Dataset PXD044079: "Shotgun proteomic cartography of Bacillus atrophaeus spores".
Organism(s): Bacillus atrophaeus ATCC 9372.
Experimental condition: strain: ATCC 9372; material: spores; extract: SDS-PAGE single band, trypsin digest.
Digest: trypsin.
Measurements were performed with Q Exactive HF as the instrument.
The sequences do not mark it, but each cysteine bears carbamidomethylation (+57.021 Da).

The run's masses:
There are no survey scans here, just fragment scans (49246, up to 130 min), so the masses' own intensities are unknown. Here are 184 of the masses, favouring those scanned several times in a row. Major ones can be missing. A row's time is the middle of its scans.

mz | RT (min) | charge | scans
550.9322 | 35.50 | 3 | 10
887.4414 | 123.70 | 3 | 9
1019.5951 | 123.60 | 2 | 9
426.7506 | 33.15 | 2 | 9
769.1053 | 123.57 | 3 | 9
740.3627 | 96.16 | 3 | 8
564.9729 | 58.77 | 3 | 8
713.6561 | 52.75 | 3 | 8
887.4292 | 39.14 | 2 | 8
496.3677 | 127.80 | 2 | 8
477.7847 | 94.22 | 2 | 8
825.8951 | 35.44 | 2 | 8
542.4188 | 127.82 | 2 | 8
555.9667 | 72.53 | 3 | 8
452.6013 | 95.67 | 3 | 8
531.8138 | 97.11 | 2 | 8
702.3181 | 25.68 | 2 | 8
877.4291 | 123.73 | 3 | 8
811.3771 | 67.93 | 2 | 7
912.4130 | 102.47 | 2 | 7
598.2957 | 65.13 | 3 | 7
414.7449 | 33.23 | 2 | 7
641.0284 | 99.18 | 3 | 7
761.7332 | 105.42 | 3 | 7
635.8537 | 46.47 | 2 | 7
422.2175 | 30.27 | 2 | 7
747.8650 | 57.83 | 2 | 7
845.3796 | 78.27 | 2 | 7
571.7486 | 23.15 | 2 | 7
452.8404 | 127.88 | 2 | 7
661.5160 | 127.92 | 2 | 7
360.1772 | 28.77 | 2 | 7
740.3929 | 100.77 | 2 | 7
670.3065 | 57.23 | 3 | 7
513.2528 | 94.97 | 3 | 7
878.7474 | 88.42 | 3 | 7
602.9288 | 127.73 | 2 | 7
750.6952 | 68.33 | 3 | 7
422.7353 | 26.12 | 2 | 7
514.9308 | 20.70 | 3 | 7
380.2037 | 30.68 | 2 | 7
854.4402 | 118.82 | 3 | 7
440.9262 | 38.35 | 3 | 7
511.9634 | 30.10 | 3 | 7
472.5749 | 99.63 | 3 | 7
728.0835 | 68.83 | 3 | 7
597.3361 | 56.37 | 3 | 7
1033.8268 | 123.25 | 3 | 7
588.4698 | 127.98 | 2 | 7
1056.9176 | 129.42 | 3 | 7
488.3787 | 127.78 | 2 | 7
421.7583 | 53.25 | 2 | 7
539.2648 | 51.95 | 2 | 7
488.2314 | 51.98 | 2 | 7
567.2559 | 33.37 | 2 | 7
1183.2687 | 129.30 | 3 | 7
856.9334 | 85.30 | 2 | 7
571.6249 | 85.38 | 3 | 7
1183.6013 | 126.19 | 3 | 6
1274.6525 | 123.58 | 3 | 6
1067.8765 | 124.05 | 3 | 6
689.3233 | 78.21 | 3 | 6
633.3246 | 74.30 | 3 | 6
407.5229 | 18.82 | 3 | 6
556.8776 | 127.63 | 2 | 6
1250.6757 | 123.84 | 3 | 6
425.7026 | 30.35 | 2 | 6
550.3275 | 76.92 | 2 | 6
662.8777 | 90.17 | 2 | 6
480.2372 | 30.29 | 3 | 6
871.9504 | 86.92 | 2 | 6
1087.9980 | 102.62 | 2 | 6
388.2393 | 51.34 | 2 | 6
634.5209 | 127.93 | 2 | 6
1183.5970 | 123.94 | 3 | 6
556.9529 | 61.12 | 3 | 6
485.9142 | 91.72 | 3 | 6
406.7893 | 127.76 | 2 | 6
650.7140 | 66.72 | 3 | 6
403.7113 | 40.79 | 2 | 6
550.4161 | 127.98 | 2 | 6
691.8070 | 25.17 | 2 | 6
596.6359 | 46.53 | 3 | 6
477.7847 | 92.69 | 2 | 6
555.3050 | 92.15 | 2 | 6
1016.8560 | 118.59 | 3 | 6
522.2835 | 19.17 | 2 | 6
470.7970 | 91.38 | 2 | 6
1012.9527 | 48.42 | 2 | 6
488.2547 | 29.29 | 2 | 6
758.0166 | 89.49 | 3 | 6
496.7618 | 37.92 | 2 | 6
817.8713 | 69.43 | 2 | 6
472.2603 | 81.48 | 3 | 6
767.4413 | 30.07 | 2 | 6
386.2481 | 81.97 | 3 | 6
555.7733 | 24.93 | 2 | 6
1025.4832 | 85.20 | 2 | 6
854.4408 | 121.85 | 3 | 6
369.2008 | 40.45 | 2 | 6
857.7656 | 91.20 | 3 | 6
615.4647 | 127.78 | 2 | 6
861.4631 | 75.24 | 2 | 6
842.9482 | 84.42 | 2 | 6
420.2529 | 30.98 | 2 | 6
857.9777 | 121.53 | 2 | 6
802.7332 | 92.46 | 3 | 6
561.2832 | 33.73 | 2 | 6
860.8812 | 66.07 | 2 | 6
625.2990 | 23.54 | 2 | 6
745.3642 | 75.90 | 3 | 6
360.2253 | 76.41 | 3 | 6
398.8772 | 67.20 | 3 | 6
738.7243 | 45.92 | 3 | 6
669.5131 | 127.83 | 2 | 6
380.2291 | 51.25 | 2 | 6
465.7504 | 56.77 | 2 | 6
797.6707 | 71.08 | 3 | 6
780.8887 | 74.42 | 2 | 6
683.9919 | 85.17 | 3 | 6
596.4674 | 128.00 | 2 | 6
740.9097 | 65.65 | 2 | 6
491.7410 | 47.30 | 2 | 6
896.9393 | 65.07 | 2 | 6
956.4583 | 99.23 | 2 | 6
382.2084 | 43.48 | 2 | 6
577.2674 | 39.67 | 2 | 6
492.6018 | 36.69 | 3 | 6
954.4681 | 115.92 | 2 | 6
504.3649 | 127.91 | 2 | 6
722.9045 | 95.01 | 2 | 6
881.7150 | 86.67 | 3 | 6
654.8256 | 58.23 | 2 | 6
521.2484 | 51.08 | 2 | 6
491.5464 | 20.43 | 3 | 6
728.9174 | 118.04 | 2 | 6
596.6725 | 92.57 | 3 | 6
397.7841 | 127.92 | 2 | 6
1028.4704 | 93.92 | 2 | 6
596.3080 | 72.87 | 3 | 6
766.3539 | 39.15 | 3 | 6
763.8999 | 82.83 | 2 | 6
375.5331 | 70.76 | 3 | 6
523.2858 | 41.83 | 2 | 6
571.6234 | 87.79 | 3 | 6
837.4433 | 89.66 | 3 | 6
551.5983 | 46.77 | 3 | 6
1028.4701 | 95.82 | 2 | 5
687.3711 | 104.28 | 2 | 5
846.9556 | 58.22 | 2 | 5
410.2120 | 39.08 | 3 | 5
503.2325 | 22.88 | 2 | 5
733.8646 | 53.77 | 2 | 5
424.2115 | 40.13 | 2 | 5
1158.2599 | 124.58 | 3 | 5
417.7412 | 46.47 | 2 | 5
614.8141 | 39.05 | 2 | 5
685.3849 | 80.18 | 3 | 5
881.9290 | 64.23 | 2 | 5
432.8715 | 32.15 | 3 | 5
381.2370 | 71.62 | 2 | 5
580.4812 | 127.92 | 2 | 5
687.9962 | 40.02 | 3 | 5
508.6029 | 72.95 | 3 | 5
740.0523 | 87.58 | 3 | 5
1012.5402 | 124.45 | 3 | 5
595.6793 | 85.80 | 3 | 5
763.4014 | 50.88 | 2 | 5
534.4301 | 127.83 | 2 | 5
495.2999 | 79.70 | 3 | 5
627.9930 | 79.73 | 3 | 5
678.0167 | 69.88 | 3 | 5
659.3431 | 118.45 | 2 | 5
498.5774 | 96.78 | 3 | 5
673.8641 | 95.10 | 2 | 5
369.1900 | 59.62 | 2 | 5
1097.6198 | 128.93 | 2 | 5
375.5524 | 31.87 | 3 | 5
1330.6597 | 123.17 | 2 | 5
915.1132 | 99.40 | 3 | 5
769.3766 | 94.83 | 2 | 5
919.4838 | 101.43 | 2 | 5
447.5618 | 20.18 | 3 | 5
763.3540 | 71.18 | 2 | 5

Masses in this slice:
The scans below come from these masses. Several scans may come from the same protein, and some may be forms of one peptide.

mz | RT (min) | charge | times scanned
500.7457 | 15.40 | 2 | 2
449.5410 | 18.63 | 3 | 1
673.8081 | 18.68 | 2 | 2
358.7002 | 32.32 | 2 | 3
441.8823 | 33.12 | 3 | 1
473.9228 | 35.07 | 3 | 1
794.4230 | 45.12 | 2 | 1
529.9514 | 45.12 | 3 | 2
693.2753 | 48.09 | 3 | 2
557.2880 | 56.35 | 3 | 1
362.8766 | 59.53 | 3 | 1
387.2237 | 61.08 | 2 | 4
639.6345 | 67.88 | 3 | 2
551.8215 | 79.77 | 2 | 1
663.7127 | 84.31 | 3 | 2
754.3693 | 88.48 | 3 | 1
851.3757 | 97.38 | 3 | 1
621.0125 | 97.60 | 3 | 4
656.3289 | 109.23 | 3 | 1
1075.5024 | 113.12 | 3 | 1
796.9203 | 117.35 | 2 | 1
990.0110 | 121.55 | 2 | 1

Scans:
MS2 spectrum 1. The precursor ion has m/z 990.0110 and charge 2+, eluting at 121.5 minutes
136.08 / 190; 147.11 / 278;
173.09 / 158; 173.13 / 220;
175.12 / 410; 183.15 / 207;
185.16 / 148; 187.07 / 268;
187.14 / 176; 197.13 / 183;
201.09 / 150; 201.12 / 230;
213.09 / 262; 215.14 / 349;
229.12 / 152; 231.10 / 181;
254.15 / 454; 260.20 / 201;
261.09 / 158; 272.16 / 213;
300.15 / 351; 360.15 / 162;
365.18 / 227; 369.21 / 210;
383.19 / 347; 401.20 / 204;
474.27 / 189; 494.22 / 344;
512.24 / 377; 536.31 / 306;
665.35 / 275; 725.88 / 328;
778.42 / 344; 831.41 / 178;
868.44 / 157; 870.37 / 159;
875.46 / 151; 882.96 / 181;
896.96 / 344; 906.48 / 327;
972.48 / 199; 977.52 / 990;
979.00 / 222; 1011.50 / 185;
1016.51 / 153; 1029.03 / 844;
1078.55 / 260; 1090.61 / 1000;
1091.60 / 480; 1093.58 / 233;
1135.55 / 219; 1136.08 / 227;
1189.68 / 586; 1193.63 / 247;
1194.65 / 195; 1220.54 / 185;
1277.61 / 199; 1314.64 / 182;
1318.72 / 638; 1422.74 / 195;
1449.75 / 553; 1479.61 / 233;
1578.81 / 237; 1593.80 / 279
Possible peptides:
1. EGITEMEVLAQIEFELK - 0.99
From: Xaa-Pro dipeptidase (BATR1942_04690, A0ABM5LVU1)
Explained peaks:
147.11  y(1)
260.20  y(2)
536.31  y(4)
665.35  y(5)
778.42  y(6)
906.48  y(7)
977.52  y(8)
1090.61  y(9)
1189.68  y(10)
1318.72  y(11)
1449.75  y(12)
1578.81  y(13)
896.96  y(15) 2+
187.07  b(2)
300.15  b(3)
401.20  b(4)
1314.64  b(12)
383.19  b(4)-H2O
512.24  b(5)-H2O
272.16  a(3)
187.14  IT-CO internal
197.13  IT-H2O internal
201.12  EV-CO internal
213.09  TE-H2O internal
215.14  IT internal
229.12  EV internal
231.10  TE internal

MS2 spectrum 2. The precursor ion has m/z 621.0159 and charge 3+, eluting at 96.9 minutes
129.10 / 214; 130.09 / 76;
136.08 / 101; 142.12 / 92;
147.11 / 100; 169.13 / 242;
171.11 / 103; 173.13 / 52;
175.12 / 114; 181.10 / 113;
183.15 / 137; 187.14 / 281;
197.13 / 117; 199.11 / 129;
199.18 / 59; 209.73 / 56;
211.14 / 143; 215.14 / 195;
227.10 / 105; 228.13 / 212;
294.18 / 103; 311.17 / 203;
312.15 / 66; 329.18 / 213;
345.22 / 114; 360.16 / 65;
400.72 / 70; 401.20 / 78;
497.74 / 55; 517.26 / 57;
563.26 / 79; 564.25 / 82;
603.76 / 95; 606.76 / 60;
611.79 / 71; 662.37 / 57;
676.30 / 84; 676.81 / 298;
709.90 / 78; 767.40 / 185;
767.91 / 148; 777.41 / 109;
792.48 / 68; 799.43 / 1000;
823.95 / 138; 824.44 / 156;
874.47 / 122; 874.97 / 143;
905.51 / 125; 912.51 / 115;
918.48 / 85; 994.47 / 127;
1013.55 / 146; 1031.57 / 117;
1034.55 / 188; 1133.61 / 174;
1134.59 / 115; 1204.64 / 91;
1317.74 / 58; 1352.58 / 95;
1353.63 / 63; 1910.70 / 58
Possible peptides:
1. ITIDTLAVEKDSISLSR - 0.99
From: Xaa-Pro dipeptidase (BATR1942_04690, A0ABM5LVU1)
Explained peaks:
175.12  y(1)
662.37  y(6)
777.41  y(7)
905.51  y(8)
1034.55  y(9)
1133.61  y(10)
1204.64  y(11)
1317.74  y(12)
709.90  y(13) 2+
767.40  y(14) 2+
823.95  y(15) 2+
874.47  y(16) 2+
215.14  b(2)
197.13  b(2)-H2O
187.14  a(2)
401.20  DTLA internal
824.44  y(15) 2+ 13C
874.97  y(16) 2+ 13C

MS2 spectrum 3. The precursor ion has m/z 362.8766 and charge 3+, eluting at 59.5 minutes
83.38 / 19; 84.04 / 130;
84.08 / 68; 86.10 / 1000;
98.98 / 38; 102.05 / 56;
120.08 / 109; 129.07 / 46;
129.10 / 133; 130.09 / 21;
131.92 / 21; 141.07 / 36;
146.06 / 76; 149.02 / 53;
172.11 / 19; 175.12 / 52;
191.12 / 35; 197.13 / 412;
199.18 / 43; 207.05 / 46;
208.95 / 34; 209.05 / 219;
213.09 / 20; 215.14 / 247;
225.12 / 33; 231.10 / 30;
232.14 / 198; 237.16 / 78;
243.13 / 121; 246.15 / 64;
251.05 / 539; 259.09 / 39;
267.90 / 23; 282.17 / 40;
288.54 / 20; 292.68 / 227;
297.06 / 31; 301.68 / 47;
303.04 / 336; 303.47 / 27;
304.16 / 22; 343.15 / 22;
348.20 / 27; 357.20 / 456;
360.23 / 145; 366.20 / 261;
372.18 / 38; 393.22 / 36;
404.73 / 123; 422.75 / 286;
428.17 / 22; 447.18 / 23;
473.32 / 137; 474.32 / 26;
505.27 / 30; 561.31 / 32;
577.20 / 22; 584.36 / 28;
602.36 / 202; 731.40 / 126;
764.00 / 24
Possible peptides:
1. ELLEELKGR - 0.99
From: Nucleotide-binding protein (BATR1942_15290, A0ABM5M1D5)
Explained peaks:
175.12  y(1)
232.14  y(2)
360.23  y(3)
473.32  y(4)
237.16  y(4) 2+
602.36  y(5)
301.68  y(5) 2+
731.40  y(6)
366.20  y(6) 2+
422.75  y(7) 2+
282.17  y(7) 3+
243.13  b(2)
172.11  y(3)-NH3 2+
292.68  y(5)-H2O 2+
225.12  b(2)-H2O
102.05  a(1)
215.14  a(2)
357.20  precursor-NH3 3+
231.10  EE-CO internal
259.09  EE internal
372.18  LEE internal
84.04  imm E-H2O
84.08  imm K-NH3
86.10  imm L/I

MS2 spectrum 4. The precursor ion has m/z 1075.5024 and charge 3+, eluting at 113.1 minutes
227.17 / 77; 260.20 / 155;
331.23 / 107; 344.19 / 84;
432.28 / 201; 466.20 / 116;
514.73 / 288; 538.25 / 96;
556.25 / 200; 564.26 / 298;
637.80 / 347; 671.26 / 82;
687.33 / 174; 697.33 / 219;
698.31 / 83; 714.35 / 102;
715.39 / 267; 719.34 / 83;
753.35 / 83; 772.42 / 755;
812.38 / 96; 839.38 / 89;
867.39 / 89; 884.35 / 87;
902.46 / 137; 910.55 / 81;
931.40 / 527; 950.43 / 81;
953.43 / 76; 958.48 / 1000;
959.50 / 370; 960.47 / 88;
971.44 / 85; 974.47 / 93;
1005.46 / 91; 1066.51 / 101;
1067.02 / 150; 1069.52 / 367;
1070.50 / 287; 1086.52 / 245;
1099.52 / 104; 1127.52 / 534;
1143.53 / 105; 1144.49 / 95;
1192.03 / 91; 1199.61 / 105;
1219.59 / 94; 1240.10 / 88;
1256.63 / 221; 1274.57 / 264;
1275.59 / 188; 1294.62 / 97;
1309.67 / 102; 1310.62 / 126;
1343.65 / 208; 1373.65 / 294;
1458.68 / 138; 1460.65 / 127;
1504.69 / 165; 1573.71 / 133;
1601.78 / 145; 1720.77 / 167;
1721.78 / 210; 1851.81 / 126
Possible peptides:
1. M[Oxidation]IHSAPYDPVFVMFDDSGLQGEGPGETALK - 0.99
From: Stage V sporulation germinant protein (BATR1942_09975, A0ABM5LYZ0)
Explained peaks:
260.20  y(2)
331.23  y(3)
432.28  y(4)
715.39  y(7)
772.42  y(8)
958.48  y(10)
1086.52  y(11)
1199.61  y(12)
1256.63  y(13)
1343.65  y(14)
1458.68  y(15)
1573.71  y(16)
1720.77  y(17)
1851.81  y(18)
556.25  b(5)
931.40  b(8)
466.20  b(8) 2+
514.73  b(9) 2+
1127.52  b(10)
564.26  b(10) 2+
1274.57  b(11)
637.80  b(11) 2+
1373.65  b(12)
687.33  b(12) 2+
1504.69  b(13)
538.25  b(5)-H2O
867.39  b(8)-CH4SO
1099.52  a(10)
1069.52  precursor-H2O 3+
344.19  PVF internal
1721.78  y(17) 13C

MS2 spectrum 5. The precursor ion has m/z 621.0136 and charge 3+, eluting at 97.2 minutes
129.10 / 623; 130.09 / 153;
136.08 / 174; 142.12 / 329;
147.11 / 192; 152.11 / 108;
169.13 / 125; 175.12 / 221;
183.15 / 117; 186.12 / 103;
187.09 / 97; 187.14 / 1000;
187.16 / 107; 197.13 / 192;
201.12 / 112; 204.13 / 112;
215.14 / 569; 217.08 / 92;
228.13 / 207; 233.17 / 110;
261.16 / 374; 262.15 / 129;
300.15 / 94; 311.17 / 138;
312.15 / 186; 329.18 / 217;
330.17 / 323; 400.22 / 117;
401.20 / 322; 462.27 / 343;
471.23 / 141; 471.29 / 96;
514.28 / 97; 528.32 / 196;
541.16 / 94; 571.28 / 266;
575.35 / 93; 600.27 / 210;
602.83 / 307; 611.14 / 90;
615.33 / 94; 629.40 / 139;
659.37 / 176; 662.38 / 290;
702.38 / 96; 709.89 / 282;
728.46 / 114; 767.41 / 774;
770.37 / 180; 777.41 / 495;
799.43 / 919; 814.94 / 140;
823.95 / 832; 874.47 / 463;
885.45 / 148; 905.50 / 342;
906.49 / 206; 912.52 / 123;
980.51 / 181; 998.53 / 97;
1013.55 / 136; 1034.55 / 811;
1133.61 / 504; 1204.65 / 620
The same precursor as scan 2 and at about the same time. Recurring here: scan 2's y(8), y(9), y(10), y(11), y(13) 2+, y(14) 2+, y(15) 2+ and y(16) 2+.
Possible peptides:
1. ITIDTLAVEKDSISLSR - 0.99
From: Xaa-Pro dipeptidase (BATR1942_04690, A0ABM5LVU1)
Explained peaks:
175.12  y(1)
262.15  y(2)
462.27  y(4)
575.35  y(5)
662.38  y(6)
777.41  y(7)
905.50  y(8)
1034.55  y(9)
1133.61  y(10)
1204.65  y(11)
602.83  y(11) 2+
659.37  y(12) 2+
709.89  y(13) 2+
767.41  y(14) 2+
823.95  y(15) 2+
874.47  y(16) 2+
215.14  b(2)
814.94  y(15)-H2O 2+
197.13  b(2)-H2O
187.14  a(2)
615.33  precursor-NH3 3+
201.12  SI internal
217.08  DT internal
300.15  AVE internal
312.15  TID-H2O internal
330.17  TID internal
401.20  DTLA internal

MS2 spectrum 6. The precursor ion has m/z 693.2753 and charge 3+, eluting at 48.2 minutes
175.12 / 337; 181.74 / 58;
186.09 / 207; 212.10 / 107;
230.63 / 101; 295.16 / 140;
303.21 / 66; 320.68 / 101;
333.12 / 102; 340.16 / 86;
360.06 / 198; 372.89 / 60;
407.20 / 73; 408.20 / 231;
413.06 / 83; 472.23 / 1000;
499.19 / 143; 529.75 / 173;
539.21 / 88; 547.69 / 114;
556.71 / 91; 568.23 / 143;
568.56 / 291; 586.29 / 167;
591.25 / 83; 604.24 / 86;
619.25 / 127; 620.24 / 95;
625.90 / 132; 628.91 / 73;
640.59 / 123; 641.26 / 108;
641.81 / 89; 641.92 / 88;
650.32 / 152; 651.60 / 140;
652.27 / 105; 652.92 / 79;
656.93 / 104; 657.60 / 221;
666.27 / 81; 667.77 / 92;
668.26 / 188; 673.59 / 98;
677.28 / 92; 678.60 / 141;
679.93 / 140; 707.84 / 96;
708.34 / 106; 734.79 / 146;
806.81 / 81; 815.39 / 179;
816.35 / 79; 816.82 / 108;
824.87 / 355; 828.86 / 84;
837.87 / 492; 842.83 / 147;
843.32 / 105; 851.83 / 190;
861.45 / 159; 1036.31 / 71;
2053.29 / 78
Possible peptides: unidentified

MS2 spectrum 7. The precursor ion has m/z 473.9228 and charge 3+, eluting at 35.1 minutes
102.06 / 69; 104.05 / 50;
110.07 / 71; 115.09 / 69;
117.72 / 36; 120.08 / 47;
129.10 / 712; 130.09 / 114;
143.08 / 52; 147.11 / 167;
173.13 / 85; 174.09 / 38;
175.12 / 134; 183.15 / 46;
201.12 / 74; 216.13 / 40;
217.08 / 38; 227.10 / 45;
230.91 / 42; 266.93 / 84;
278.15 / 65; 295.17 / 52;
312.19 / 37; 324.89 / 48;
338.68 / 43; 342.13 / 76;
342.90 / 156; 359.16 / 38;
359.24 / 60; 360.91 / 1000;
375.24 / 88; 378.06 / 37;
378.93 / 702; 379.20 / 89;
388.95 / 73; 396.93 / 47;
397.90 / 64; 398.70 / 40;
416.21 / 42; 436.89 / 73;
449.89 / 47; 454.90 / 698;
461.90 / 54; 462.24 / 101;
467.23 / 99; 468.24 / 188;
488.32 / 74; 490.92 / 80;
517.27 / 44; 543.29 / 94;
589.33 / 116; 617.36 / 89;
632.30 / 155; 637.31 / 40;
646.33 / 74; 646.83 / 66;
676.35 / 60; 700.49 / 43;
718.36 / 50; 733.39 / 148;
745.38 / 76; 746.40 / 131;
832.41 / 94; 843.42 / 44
Possible peptides:
1. KDDISKGSPITMK - 0.99
From: Stage V sporulation germinant protein (BATR1942_09975, A0ABM5LYZ0)
Explained peaks:
147.11  y(1)
278.15  y(2)
379.20  y(3)
589.33  y(5)
295.17  y(5) 2+
733.39  y(7)
646.33  y(12) 2+
359.16  b(3)
416.21  b(8) 2+
129.10  y(1)-H2O
130.09  y(1)-NH3
227.10  b(2)-NH3
342.13  b(3)-NH3
216.13  a(2)
468.24  precursor-NH3 3+
104.05  imm M

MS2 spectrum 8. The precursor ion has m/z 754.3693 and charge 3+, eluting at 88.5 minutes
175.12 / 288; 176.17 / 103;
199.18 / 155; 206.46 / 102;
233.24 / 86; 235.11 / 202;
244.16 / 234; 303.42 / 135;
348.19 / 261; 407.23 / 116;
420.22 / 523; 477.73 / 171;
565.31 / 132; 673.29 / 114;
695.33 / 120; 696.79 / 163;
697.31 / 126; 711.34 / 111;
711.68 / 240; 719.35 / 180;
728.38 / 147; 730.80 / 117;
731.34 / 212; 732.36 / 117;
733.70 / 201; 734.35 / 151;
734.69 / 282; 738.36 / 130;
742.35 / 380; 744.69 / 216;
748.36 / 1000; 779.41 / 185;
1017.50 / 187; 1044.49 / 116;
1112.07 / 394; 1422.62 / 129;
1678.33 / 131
Possible peptides: unidentified

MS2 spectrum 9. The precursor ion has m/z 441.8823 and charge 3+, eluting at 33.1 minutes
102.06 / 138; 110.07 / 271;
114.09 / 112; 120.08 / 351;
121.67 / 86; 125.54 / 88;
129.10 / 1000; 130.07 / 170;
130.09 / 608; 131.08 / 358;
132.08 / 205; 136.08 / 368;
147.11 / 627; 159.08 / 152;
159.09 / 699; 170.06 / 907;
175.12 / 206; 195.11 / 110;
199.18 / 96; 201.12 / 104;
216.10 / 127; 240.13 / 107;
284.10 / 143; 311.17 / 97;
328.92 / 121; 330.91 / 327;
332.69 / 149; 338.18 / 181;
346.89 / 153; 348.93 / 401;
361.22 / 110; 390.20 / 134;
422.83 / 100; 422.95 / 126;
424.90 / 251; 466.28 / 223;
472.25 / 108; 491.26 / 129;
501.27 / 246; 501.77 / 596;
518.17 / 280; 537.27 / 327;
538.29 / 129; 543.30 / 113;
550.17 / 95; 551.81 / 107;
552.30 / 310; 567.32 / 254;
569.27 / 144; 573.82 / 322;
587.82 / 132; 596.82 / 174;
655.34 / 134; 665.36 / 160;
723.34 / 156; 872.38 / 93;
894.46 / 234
Possible peptides:
1. WNETQKFNEK - 0.99
From: Nucleotide-binding protein (BATR1942_15290, A0ABM5M1D5)
Explained peaks:
147.11  y(1)
390.20  y(3)
537.27  y(4)
665.36  y(5)
894.46  y(7)
569.27  y(9) 2+
129.10  y(1)-H2O
130.09  y(1)-NH3
284.10  b(2)-NH3
102.06  imm E
120.08  imm F
159.09  imm W

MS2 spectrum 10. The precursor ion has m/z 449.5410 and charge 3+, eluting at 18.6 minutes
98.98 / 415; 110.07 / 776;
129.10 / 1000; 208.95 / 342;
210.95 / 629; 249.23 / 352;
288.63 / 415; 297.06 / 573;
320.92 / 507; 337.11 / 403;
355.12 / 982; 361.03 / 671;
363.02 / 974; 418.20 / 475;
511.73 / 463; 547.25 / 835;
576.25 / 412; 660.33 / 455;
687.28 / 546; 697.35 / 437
Possible peptides:
1. SGYHGGQIEREN - 0.90
From: Stage V sporulation germinant protein (BATR1942_09975, A0ABM5LYZ0)
Explained peaks:
418.20  y(3)
547.25  y(4)
660.33  y(5)
687.28  b(7)
511.73  y(9)-NH3 2+
110.07  imm H

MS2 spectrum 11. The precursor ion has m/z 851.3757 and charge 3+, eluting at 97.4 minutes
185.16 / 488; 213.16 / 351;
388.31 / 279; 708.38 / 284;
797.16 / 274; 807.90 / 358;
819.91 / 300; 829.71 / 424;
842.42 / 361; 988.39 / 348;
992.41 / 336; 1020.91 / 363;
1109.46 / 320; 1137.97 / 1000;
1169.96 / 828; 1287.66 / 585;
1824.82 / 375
Possible peptides: no peptide assigned

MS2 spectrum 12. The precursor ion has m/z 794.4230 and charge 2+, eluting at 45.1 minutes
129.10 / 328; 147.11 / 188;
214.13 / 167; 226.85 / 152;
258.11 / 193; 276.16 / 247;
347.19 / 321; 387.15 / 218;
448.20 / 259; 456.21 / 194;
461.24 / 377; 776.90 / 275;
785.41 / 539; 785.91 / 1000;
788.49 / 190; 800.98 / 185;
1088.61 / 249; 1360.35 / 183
Possible peptides:
1. QEEIYHTVLKAEK - 0.99
From: Xaa-Pro dipeptidase (BATR1942_04690, A0ABM5LVU1)
Explained peaks:
147.11  y(1)
276.16  y(2)
347.19  y(3)
788.49  y(7)
1088.61  y(9)
258.11  b(2)
387.15  b(3)
129.10  y(1)-H2O
785.41  precursor-H2O 2+
785.91  precursor-NH3 2+

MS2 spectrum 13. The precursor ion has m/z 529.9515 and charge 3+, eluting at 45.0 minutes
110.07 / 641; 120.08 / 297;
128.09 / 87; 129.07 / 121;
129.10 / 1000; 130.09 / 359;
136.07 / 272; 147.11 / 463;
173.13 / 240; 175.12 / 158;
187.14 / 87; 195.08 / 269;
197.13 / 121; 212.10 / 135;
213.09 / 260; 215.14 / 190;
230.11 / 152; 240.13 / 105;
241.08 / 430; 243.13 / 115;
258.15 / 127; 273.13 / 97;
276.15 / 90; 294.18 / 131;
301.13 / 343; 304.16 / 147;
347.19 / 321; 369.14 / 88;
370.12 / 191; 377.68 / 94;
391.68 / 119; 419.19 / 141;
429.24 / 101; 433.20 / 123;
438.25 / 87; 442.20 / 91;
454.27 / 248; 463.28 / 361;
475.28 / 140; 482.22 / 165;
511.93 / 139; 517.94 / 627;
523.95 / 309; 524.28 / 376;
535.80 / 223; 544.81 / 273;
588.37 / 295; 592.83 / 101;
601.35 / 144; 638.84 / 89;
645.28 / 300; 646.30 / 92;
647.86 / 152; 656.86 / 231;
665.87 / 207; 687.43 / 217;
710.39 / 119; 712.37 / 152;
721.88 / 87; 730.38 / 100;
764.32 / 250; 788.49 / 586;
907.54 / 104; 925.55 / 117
Same neutral mass as scan 12, in a different charge state and at about the same time. The peaks in common include scan 12's y(1), y(2), y(3) and y(7).
Possible peptides:
1. QEEIYHTVLKAEK - 0.99
From: Xaa-Pro dipeptidase (BATR1942_04690, A0ABM5LVU1)
Explained peaks:
147.11  y(1)
276.15  y(2)
347.19  y(3)
475.28  y(4)
588.37  y(5)
788.49  y(7)
925.55  y(8)
463.28  y(8) 2+
544.81  y(9) 2+
601.35  y(10) 2+
665.87  y(11) 2+
730.38  y(12) 2+
129.10  y(1)-H2O
130.09  y(1)-NH3
258.15  y(2)-H2O
907.54  y(8)-H2O
454.27  y(8)-H2O 2+
535.80  y(9)-H2O 2+
592.83  y(10)-NH3 2+
721.88  y(12)-NH3 2+
241.08  b(2)-NH3
369.14  b(3)-H2O
370.12  b(3)-NH3
482.22  b(4)-H2O
645.28  b(5)-H2O
391.68  b(6)-H2O 2+
442.20  b(7)-H2O 2+
712.37  b(12)-H2O 2+
230.11  a(2)
523.95  precursor-H2O 3+
524.28  precursor-NH3 3+
215.14  EI-CO internal
243.13  EI internal
273.13  YH-CO internal
301.13  YH internal
110.07  imm H
136.07  imm Y

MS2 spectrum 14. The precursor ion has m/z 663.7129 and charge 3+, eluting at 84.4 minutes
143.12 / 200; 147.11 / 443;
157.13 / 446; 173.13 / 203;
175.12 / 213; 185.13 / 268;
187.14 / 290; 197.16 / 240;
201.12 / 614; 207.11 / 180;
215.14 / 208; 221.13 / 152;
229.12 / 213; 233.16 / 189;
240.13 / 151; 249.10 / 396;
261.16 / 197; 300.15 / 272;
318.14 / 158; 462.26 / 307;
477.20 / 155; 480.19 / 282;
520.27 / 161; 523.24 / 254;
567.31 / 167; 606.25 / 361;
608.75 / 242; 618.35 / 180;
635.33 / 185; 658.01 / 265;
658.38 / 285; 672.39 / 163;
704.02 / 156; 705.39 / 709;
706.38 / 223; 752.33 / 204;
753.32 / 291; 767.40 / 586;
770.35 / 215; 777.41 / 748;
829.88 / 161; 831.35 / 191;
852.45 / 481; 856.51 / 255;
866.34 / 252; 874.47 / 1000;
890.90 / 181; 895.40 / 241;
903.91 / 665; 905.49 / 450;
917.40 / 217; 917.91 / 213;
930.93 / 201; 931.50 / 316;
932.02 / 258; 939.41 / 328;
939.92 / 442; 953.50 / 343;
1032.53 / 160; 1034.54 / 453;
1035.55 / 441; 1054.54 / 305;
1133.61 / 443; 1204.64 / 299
Relative to scan 2, this peptide measures about 128.09 Da heavier. The peaks in common include scan 2's y(1), y(7), y(8), y(9), y(10), y(11), y(14) 2+ and y(16) 2+.
Possible peptides:
1. KITIDTLAVEKDSISLSR - 0.98
From: Xaa-Pro dipeptidase (BATR1942_04690, A0ABM5LVU1)
Explained peaks:
175.12  y(1)
462.26  y(4)
777.41  y(7)
905.49  y(8)
1034.54  y(9)
1133.61  y(10)
567.31  y(10) 2+
1204.64  y(11)
767.40  y(14) 2+
874.47  y(16) 2+
672.39  b(6)
856.51  b(8)
300.15  AVE internal

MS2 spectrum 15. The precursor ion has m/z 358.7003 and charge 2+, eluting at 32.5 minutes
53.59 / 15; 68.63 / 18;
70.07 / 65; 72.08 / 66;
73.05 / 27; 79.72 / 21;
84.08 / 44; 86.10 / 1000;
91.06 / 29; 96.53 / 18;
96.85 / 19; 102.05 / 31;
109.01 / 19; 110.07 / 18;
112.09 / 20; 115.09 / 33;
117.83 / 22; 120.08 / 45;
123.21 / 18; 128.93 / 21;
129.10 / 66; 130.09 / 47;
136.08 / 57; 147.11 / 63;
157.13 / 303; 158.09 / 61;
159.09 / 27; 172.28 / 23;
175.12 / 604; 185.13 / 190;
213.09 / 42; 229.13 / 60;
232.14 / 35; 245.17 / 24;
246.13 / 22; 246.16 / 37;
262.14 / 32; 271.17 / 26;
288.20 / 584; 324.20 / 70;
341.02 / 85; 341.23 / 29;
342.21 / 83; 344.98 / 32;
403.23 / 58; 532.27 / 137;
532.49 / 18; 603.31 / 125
Possible peptides:
1. LANAEAK - 0.90
From: histidine kinase (BATR1942_13610, A0ABN3ZEH4)
Explained peaks:
147.11  y(1)
532.27  y(5)
603.31  y(6)
185.13  b(2)
129.10  y(1)-H2O
130.09  y(1)-NH3
157.13  a(2)
271.17  a(3)
84.08  imm K-NH3
86.10  imm L/I
102.05  imm E

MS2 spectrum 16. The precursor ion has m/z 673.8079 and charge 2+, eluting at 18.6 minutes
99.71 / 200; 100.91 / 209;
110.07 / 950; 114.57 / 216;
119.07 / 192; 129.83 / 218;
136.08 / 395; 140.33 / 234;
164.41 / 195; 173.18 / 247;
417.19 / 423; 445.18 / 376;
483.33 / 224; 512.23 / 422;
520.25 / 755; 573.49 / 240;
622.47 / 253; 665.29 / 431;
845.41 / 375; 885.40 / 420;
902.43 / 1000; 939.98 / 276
Possible peptides:
1. SGYHGGQIEREN - 0.90
From: Stage V sporulation germinant protein (BATR1942_09975, A0ABM5LYZ0)
Explained peaks:
845.41  y(7)
902.43  y(8)
520.25  y(9) 2+
445.18  b(4)
885.40  y(8)-NH3
417.19  a(4)
665.29  precursor-NH3 2+
110.07  imm H
136.08  imm Y

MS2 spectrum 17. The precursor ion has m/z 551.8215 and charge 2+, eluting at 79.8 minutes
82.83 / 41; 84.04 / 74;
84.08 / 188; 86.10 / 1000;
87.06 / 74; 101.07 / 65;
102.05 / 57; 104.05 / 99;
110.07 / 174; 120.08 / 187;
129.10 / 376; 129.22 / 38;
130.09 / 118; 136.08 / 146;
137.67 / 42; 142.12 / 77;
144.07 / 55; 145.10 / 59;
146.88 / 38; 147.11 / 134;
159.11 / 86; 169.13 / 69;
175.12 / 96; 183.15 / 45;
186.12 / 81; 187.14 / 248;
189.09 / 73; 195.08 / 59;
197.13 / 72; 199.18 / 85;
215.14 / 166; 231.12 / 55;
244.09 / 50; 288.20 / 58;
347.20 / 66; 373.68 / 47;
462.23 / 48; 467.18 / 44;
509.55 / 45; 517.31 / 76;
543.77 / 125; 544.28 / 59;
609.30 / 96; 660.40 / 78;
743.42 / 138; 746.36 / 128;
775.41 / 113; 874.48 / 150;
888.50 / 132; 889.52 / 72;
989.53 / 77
Possible peptides:
1. ITIDTLAVEK - 0.99
From: Xaa-Pro dipeptidase (BATR1942_04690, A0ABM5LVU1)
Explained peaks:
147.11  y(1)
660.40  y(6)
775.41  y(7)
888.50  y(8)
989.53  y(9)
215.14  b(2)
129.10  y(1)-H2O
130.09  y(1)-NH3
197.13  b(2)-H2O
187.14  a(2)
84.04  imm E-H2O
84.08  imm K-NH3
86.10  imm L/I
102.05  imm E

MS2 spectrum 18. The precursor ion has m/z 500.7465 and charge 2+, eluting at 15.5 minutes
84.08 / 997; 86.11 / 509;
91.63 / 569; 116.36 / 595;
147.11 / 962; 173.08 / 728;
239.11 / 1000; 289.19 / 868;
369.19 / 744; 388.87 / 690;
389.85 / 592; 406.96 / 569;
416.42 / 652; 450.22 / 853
Possible peptides:
1. THQAEWTK - 0.45
2. other - 0.55
From: Stage V sporulation germinant protein (BATR1942_09975, A0ABM5LYZ0), if the peptide is right
Explained peaks:
147.11  y(1)
450.22  y(7) 2+
239.11  b(2)
84.08  imm K-NH3

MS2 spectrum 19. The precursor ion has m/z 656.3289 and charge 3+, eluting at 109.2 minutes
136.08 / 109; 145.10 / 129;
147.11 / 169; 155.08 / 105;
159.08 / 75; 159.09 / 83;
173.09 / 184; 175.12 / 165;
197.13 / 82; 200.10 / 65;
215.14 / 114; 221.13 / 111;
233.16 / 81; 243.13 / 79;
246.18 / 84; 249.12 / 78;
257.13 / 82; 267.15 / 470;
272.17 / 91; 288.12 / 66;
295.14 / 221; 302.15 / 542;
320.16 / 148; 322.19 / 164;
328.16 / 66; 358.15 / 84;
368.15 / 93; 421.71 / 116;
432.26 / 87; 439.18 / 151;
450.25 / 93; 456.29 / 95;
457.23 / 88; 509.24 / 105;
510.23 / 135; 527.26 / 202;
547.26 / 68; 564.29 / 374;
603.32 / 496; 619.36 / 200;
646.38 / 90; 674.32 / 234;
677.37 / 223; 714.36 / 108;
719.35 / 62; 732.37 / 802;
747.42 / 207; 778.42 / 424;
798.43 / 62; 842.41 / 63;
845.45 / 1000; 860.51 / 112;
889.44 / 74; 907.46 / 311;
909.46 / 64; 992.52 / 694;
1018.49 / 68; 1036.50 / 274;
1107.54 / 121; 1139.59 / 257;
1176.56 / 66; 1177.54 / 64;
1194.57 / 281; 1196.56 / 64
Possible peptides:
1. QAAGGAAFVSAEETLNQFR - 0.99
From: Xaa-Pro dipeptidase (BATR1942_04690, A0ABM5LVU1)
Explained peaks:
175.12  y(1)
322.19  y(2)
450.25  y(3)
564.29  y(4)
677.37  y(5)
778.42  y(6)
907.46  y(7)
1036.50  y(8)
1107.54  y(9)
1194.57  y(10)
200.10  b(2)
328.16  b(4)
527.26  b(7)
674.32  b(8)
547.26  y(4)-NH3
889.44  y(7)-H2O
1018.49  y(8)-H2O
1176.56  y(10)-H2O
1177.54  y(10)-NH3
368.15  b(5)-NH3
509.24  b(7)-H2O
510.23  b(7)-NH3
842.41  b(10)-H2O
257.13  AAGG internal
288.12  SAE internal

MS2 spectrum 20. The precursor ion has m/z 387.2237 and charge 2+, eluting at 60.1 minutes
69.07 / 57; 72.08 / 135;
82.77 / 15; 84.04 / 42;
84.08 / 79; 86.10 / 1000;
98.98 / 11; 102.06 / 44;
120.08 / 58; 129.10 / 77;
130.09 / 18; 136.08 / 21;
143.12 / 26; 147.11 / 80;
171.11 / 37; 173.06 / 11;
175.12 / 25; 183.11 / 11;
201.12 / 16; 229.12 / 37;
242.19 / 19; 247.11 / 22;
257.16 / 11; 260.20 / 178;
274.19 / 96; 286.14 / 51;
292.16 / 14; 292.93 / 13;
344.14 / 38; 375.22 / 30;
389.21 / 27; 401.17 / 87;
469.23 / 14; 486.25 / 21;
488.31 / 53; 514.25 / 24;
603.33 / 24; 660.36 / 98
Possible peptides:
1. IGDLDLK - 0.99
From: Xaa-Pro dipeptidase (BATR1942_04690, A0ABM5LVU1)
Explained peaks:
147.11  y(1)
260.20  y(2)
375.22  y(3)
488.31  y(4)
603.33  y(5)
660.36  y(6)
171.11  b(2)
286.14  b(3)
514.25  b(5)
129.10  y(1)-H2O
130.09  y(1)-NH3
242.19  y(2)-H2O
143.12  a(2)
486.25  a(5)
173.06  GD internal
201.12  DL-CO internal
229.12  DL internal
344.14  DLD internal
401.17  GDLD internal
84.08  imm K-NH3
86.10  imm L/I

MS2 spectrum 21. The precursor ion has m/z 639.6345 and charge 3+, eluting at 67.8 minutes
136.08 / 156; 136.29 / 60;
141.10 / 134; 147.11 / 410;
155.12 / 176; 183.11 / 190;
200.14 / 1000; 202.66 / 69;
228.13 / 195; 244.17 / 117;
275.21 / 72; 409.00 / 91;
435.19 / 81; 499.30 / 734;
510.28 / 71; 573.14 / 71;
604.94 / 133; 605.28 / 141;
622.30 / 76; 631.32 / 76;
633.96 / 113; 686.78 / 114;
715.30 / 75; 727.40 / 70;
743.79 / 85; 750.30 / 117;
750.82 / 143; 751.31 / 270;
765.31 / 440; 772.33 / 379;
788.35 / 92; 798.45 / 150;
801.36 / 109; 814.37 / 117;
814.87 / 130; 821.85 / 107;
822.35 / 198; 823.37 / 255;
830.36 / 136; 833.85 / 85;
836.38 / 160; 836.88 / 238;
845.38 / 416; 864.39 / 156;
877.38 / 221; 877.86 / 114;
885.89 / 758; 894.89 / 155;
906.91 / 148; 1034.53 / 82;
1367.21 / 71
Possible peptides: unknown

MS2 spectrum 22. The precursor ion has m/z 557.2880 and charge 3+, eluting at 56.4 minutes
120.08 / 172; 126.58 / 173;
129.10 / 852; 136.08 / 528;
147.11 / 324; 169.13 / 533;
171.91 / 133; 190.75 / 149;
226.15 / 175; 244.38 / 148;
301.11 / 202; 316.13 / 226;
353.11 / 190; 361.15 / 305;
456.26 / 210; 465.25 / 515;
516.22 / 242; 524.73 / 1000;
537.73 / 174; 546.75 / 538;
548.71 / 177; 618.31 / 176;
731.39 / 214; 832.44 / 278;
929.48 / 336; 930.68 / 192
Possible peptides: no confident match

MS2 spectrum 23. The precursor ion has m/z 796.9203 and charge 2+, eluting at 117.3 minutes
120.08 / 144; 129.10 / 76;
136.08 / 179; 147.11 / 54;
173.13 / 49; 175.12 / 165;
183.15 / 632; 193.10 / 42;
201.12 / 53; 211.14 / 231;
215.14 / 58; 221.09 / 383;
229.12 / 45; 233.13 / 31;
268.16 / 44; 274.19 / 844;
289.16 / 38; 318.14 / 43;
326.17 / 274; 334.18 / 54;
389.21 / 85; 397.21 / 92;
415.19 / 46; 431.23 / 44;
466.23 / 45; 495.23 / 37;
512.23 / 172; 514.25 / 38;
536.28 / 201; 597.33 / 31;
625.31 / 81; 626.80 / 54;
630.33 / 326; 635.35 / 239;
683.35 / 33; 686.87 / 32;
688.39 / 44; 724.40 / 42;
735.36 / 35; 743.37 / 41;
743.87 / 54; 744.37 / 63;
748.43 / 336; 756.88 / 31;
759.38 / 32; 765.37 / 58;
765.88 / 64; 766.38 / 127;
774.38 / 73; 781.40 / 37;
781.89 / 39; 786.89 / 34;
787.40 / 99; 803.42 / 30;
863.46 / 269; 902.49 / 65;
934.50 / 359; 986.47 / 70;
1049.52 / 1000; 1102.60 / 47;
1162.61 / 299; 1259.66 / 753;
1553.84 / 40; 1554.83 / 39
Possible peptides:
1. YGLPIDADLVFDVR - 0.99
From: Nucleotide-binding protein (BATR1942_15290, A0ABM5M1D5)
Explained peaks:
175.12  y(1)
274.19  y(2)
389.21  y(3)
536.28  y(4)
635.35  y(5)
748.43  y(6)
863.46  y(7)
934.50  y(8)
1049.52  y(9)
1162.61  y(10)
1259.66  y(11)
630.33  y(11) 2+
686.87  y(12) 2+
221.09  b(2)
334.18  b(3)
431.23  b(4)
193.10  a(2)
183.15  LP-CO internal
201.12  ID-CO internal
211.14  LP internal
229.12  ID internal
268.16  GLP internal
326.17  PID internal
397.21  PIDA internal
512.23  PIDAD internal
120.08  imm F
136.08  imm Y

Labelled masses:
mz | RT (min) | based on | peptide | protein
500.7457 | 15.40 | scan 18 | THQAEWTK (only a guess) | Stage V sporulation germinant protein (A0ABM5LYZ0), if the peptide is right
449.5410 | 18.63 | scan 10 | SGYHGGQIEREN | Stage V sporulation germinant protein (A0ABM5LYZ0)
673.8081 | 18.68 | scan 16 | SGYHGGQIEREN | Stage V sporulation germinant protein (A0ABM5LYZ0)
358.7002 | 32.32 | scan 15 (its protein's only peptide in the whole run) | LANAEAK | histidine kinase (A0ABN3ZEH4) (rests on one peptide)
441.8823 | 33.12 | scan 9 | WNETQKFNEK | Nucleotide-binding protein (A0ABM5M1D5)
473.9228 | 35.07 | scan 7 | KDDISKGSPITMK | Stage V sporulation germinant protein (A0ABM5LYZ0)
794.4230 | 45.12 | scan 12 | QEEIYHTVLKAEK | Xaa-Pro dipeptidase (A0ABM5LVU1)
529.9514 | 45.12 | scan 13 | QEEIYHTVLKAEK | Xaa-Pro dipeptidase (A0ABM5LVU1)
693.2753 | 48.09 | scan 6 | unknown | -
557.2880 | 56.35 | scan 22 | unknown | -
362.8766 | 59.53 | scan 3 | ELLEELKGR | Nucleotide-binding protein (A0ABM5M1D5)
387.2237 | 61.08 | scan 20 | IGDLDLK | Xaa-Pro dipeptidase (A0ABM5LVU1)
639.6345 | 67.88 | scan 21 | unknown | -
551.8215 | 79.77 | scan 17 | ITIDTLAVEK | Xaa-Pro dipeptidase (A0ABM5LVU1)
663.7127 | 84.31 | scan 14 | KITIDTLAVEKDSISLSR | Xaa-Pro dipeptidase (A0ABM5LVU1)
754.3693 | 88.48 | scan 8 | unknown | -
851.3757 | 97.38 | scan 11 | unknown | -
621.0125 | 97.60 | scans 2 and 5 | ITIDTLAVEKDSISLSR | Xaa-Pro dipeptidase (A0ABM5LVU1)
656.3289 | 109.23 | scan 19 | QAAGGAAFVSAEETLNQFR | Xaa-Pro dipeptidase (A0ABM5LVU1)
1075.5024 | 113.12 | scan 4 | M[Oxidation]IHSAPYDPVFVMFDDSGLQGEGPGETALK | Stage V sporulation germinant protein (A0ABM5LYZ0)
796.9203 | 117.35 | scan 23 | YGLPIDADLVFDVR | Nucleotide-binding protein (A0ABM5M1D5)
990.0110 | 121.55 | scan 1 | EGITEMEVLAQIEFELK | Xaa-Pro dipeptidase (A0ABM5LVU1)

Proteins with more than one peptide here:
- Scans 1, 2, 5, 12, 13, 14, 17, 19 and 20: 7 peptides of Xaa-Pro dipeptidase (BATR1942_04690, A0ABM5LVU1). These scans cover residues 94-111, 117-135, 166-182, 247-259 and 271-277 of its 364 residues.
- Scans 3, 9 and 23: 3 peptides of Nucleotide-binding protein (BATR1942_15290, A0ABM5M1D5). These scans cover residues 132-140, 182-195 and 223-232 of its 295 residues.
- Scans 4, 7, 10 and 16: 3 peptides of Stage V sporulation germinant protein (BATR1942_09975, A0ABM5LYZ0). These scans cover residues 51-80, 164-176 and 185-196 of its 196 residues. Scan 18 may belong here too.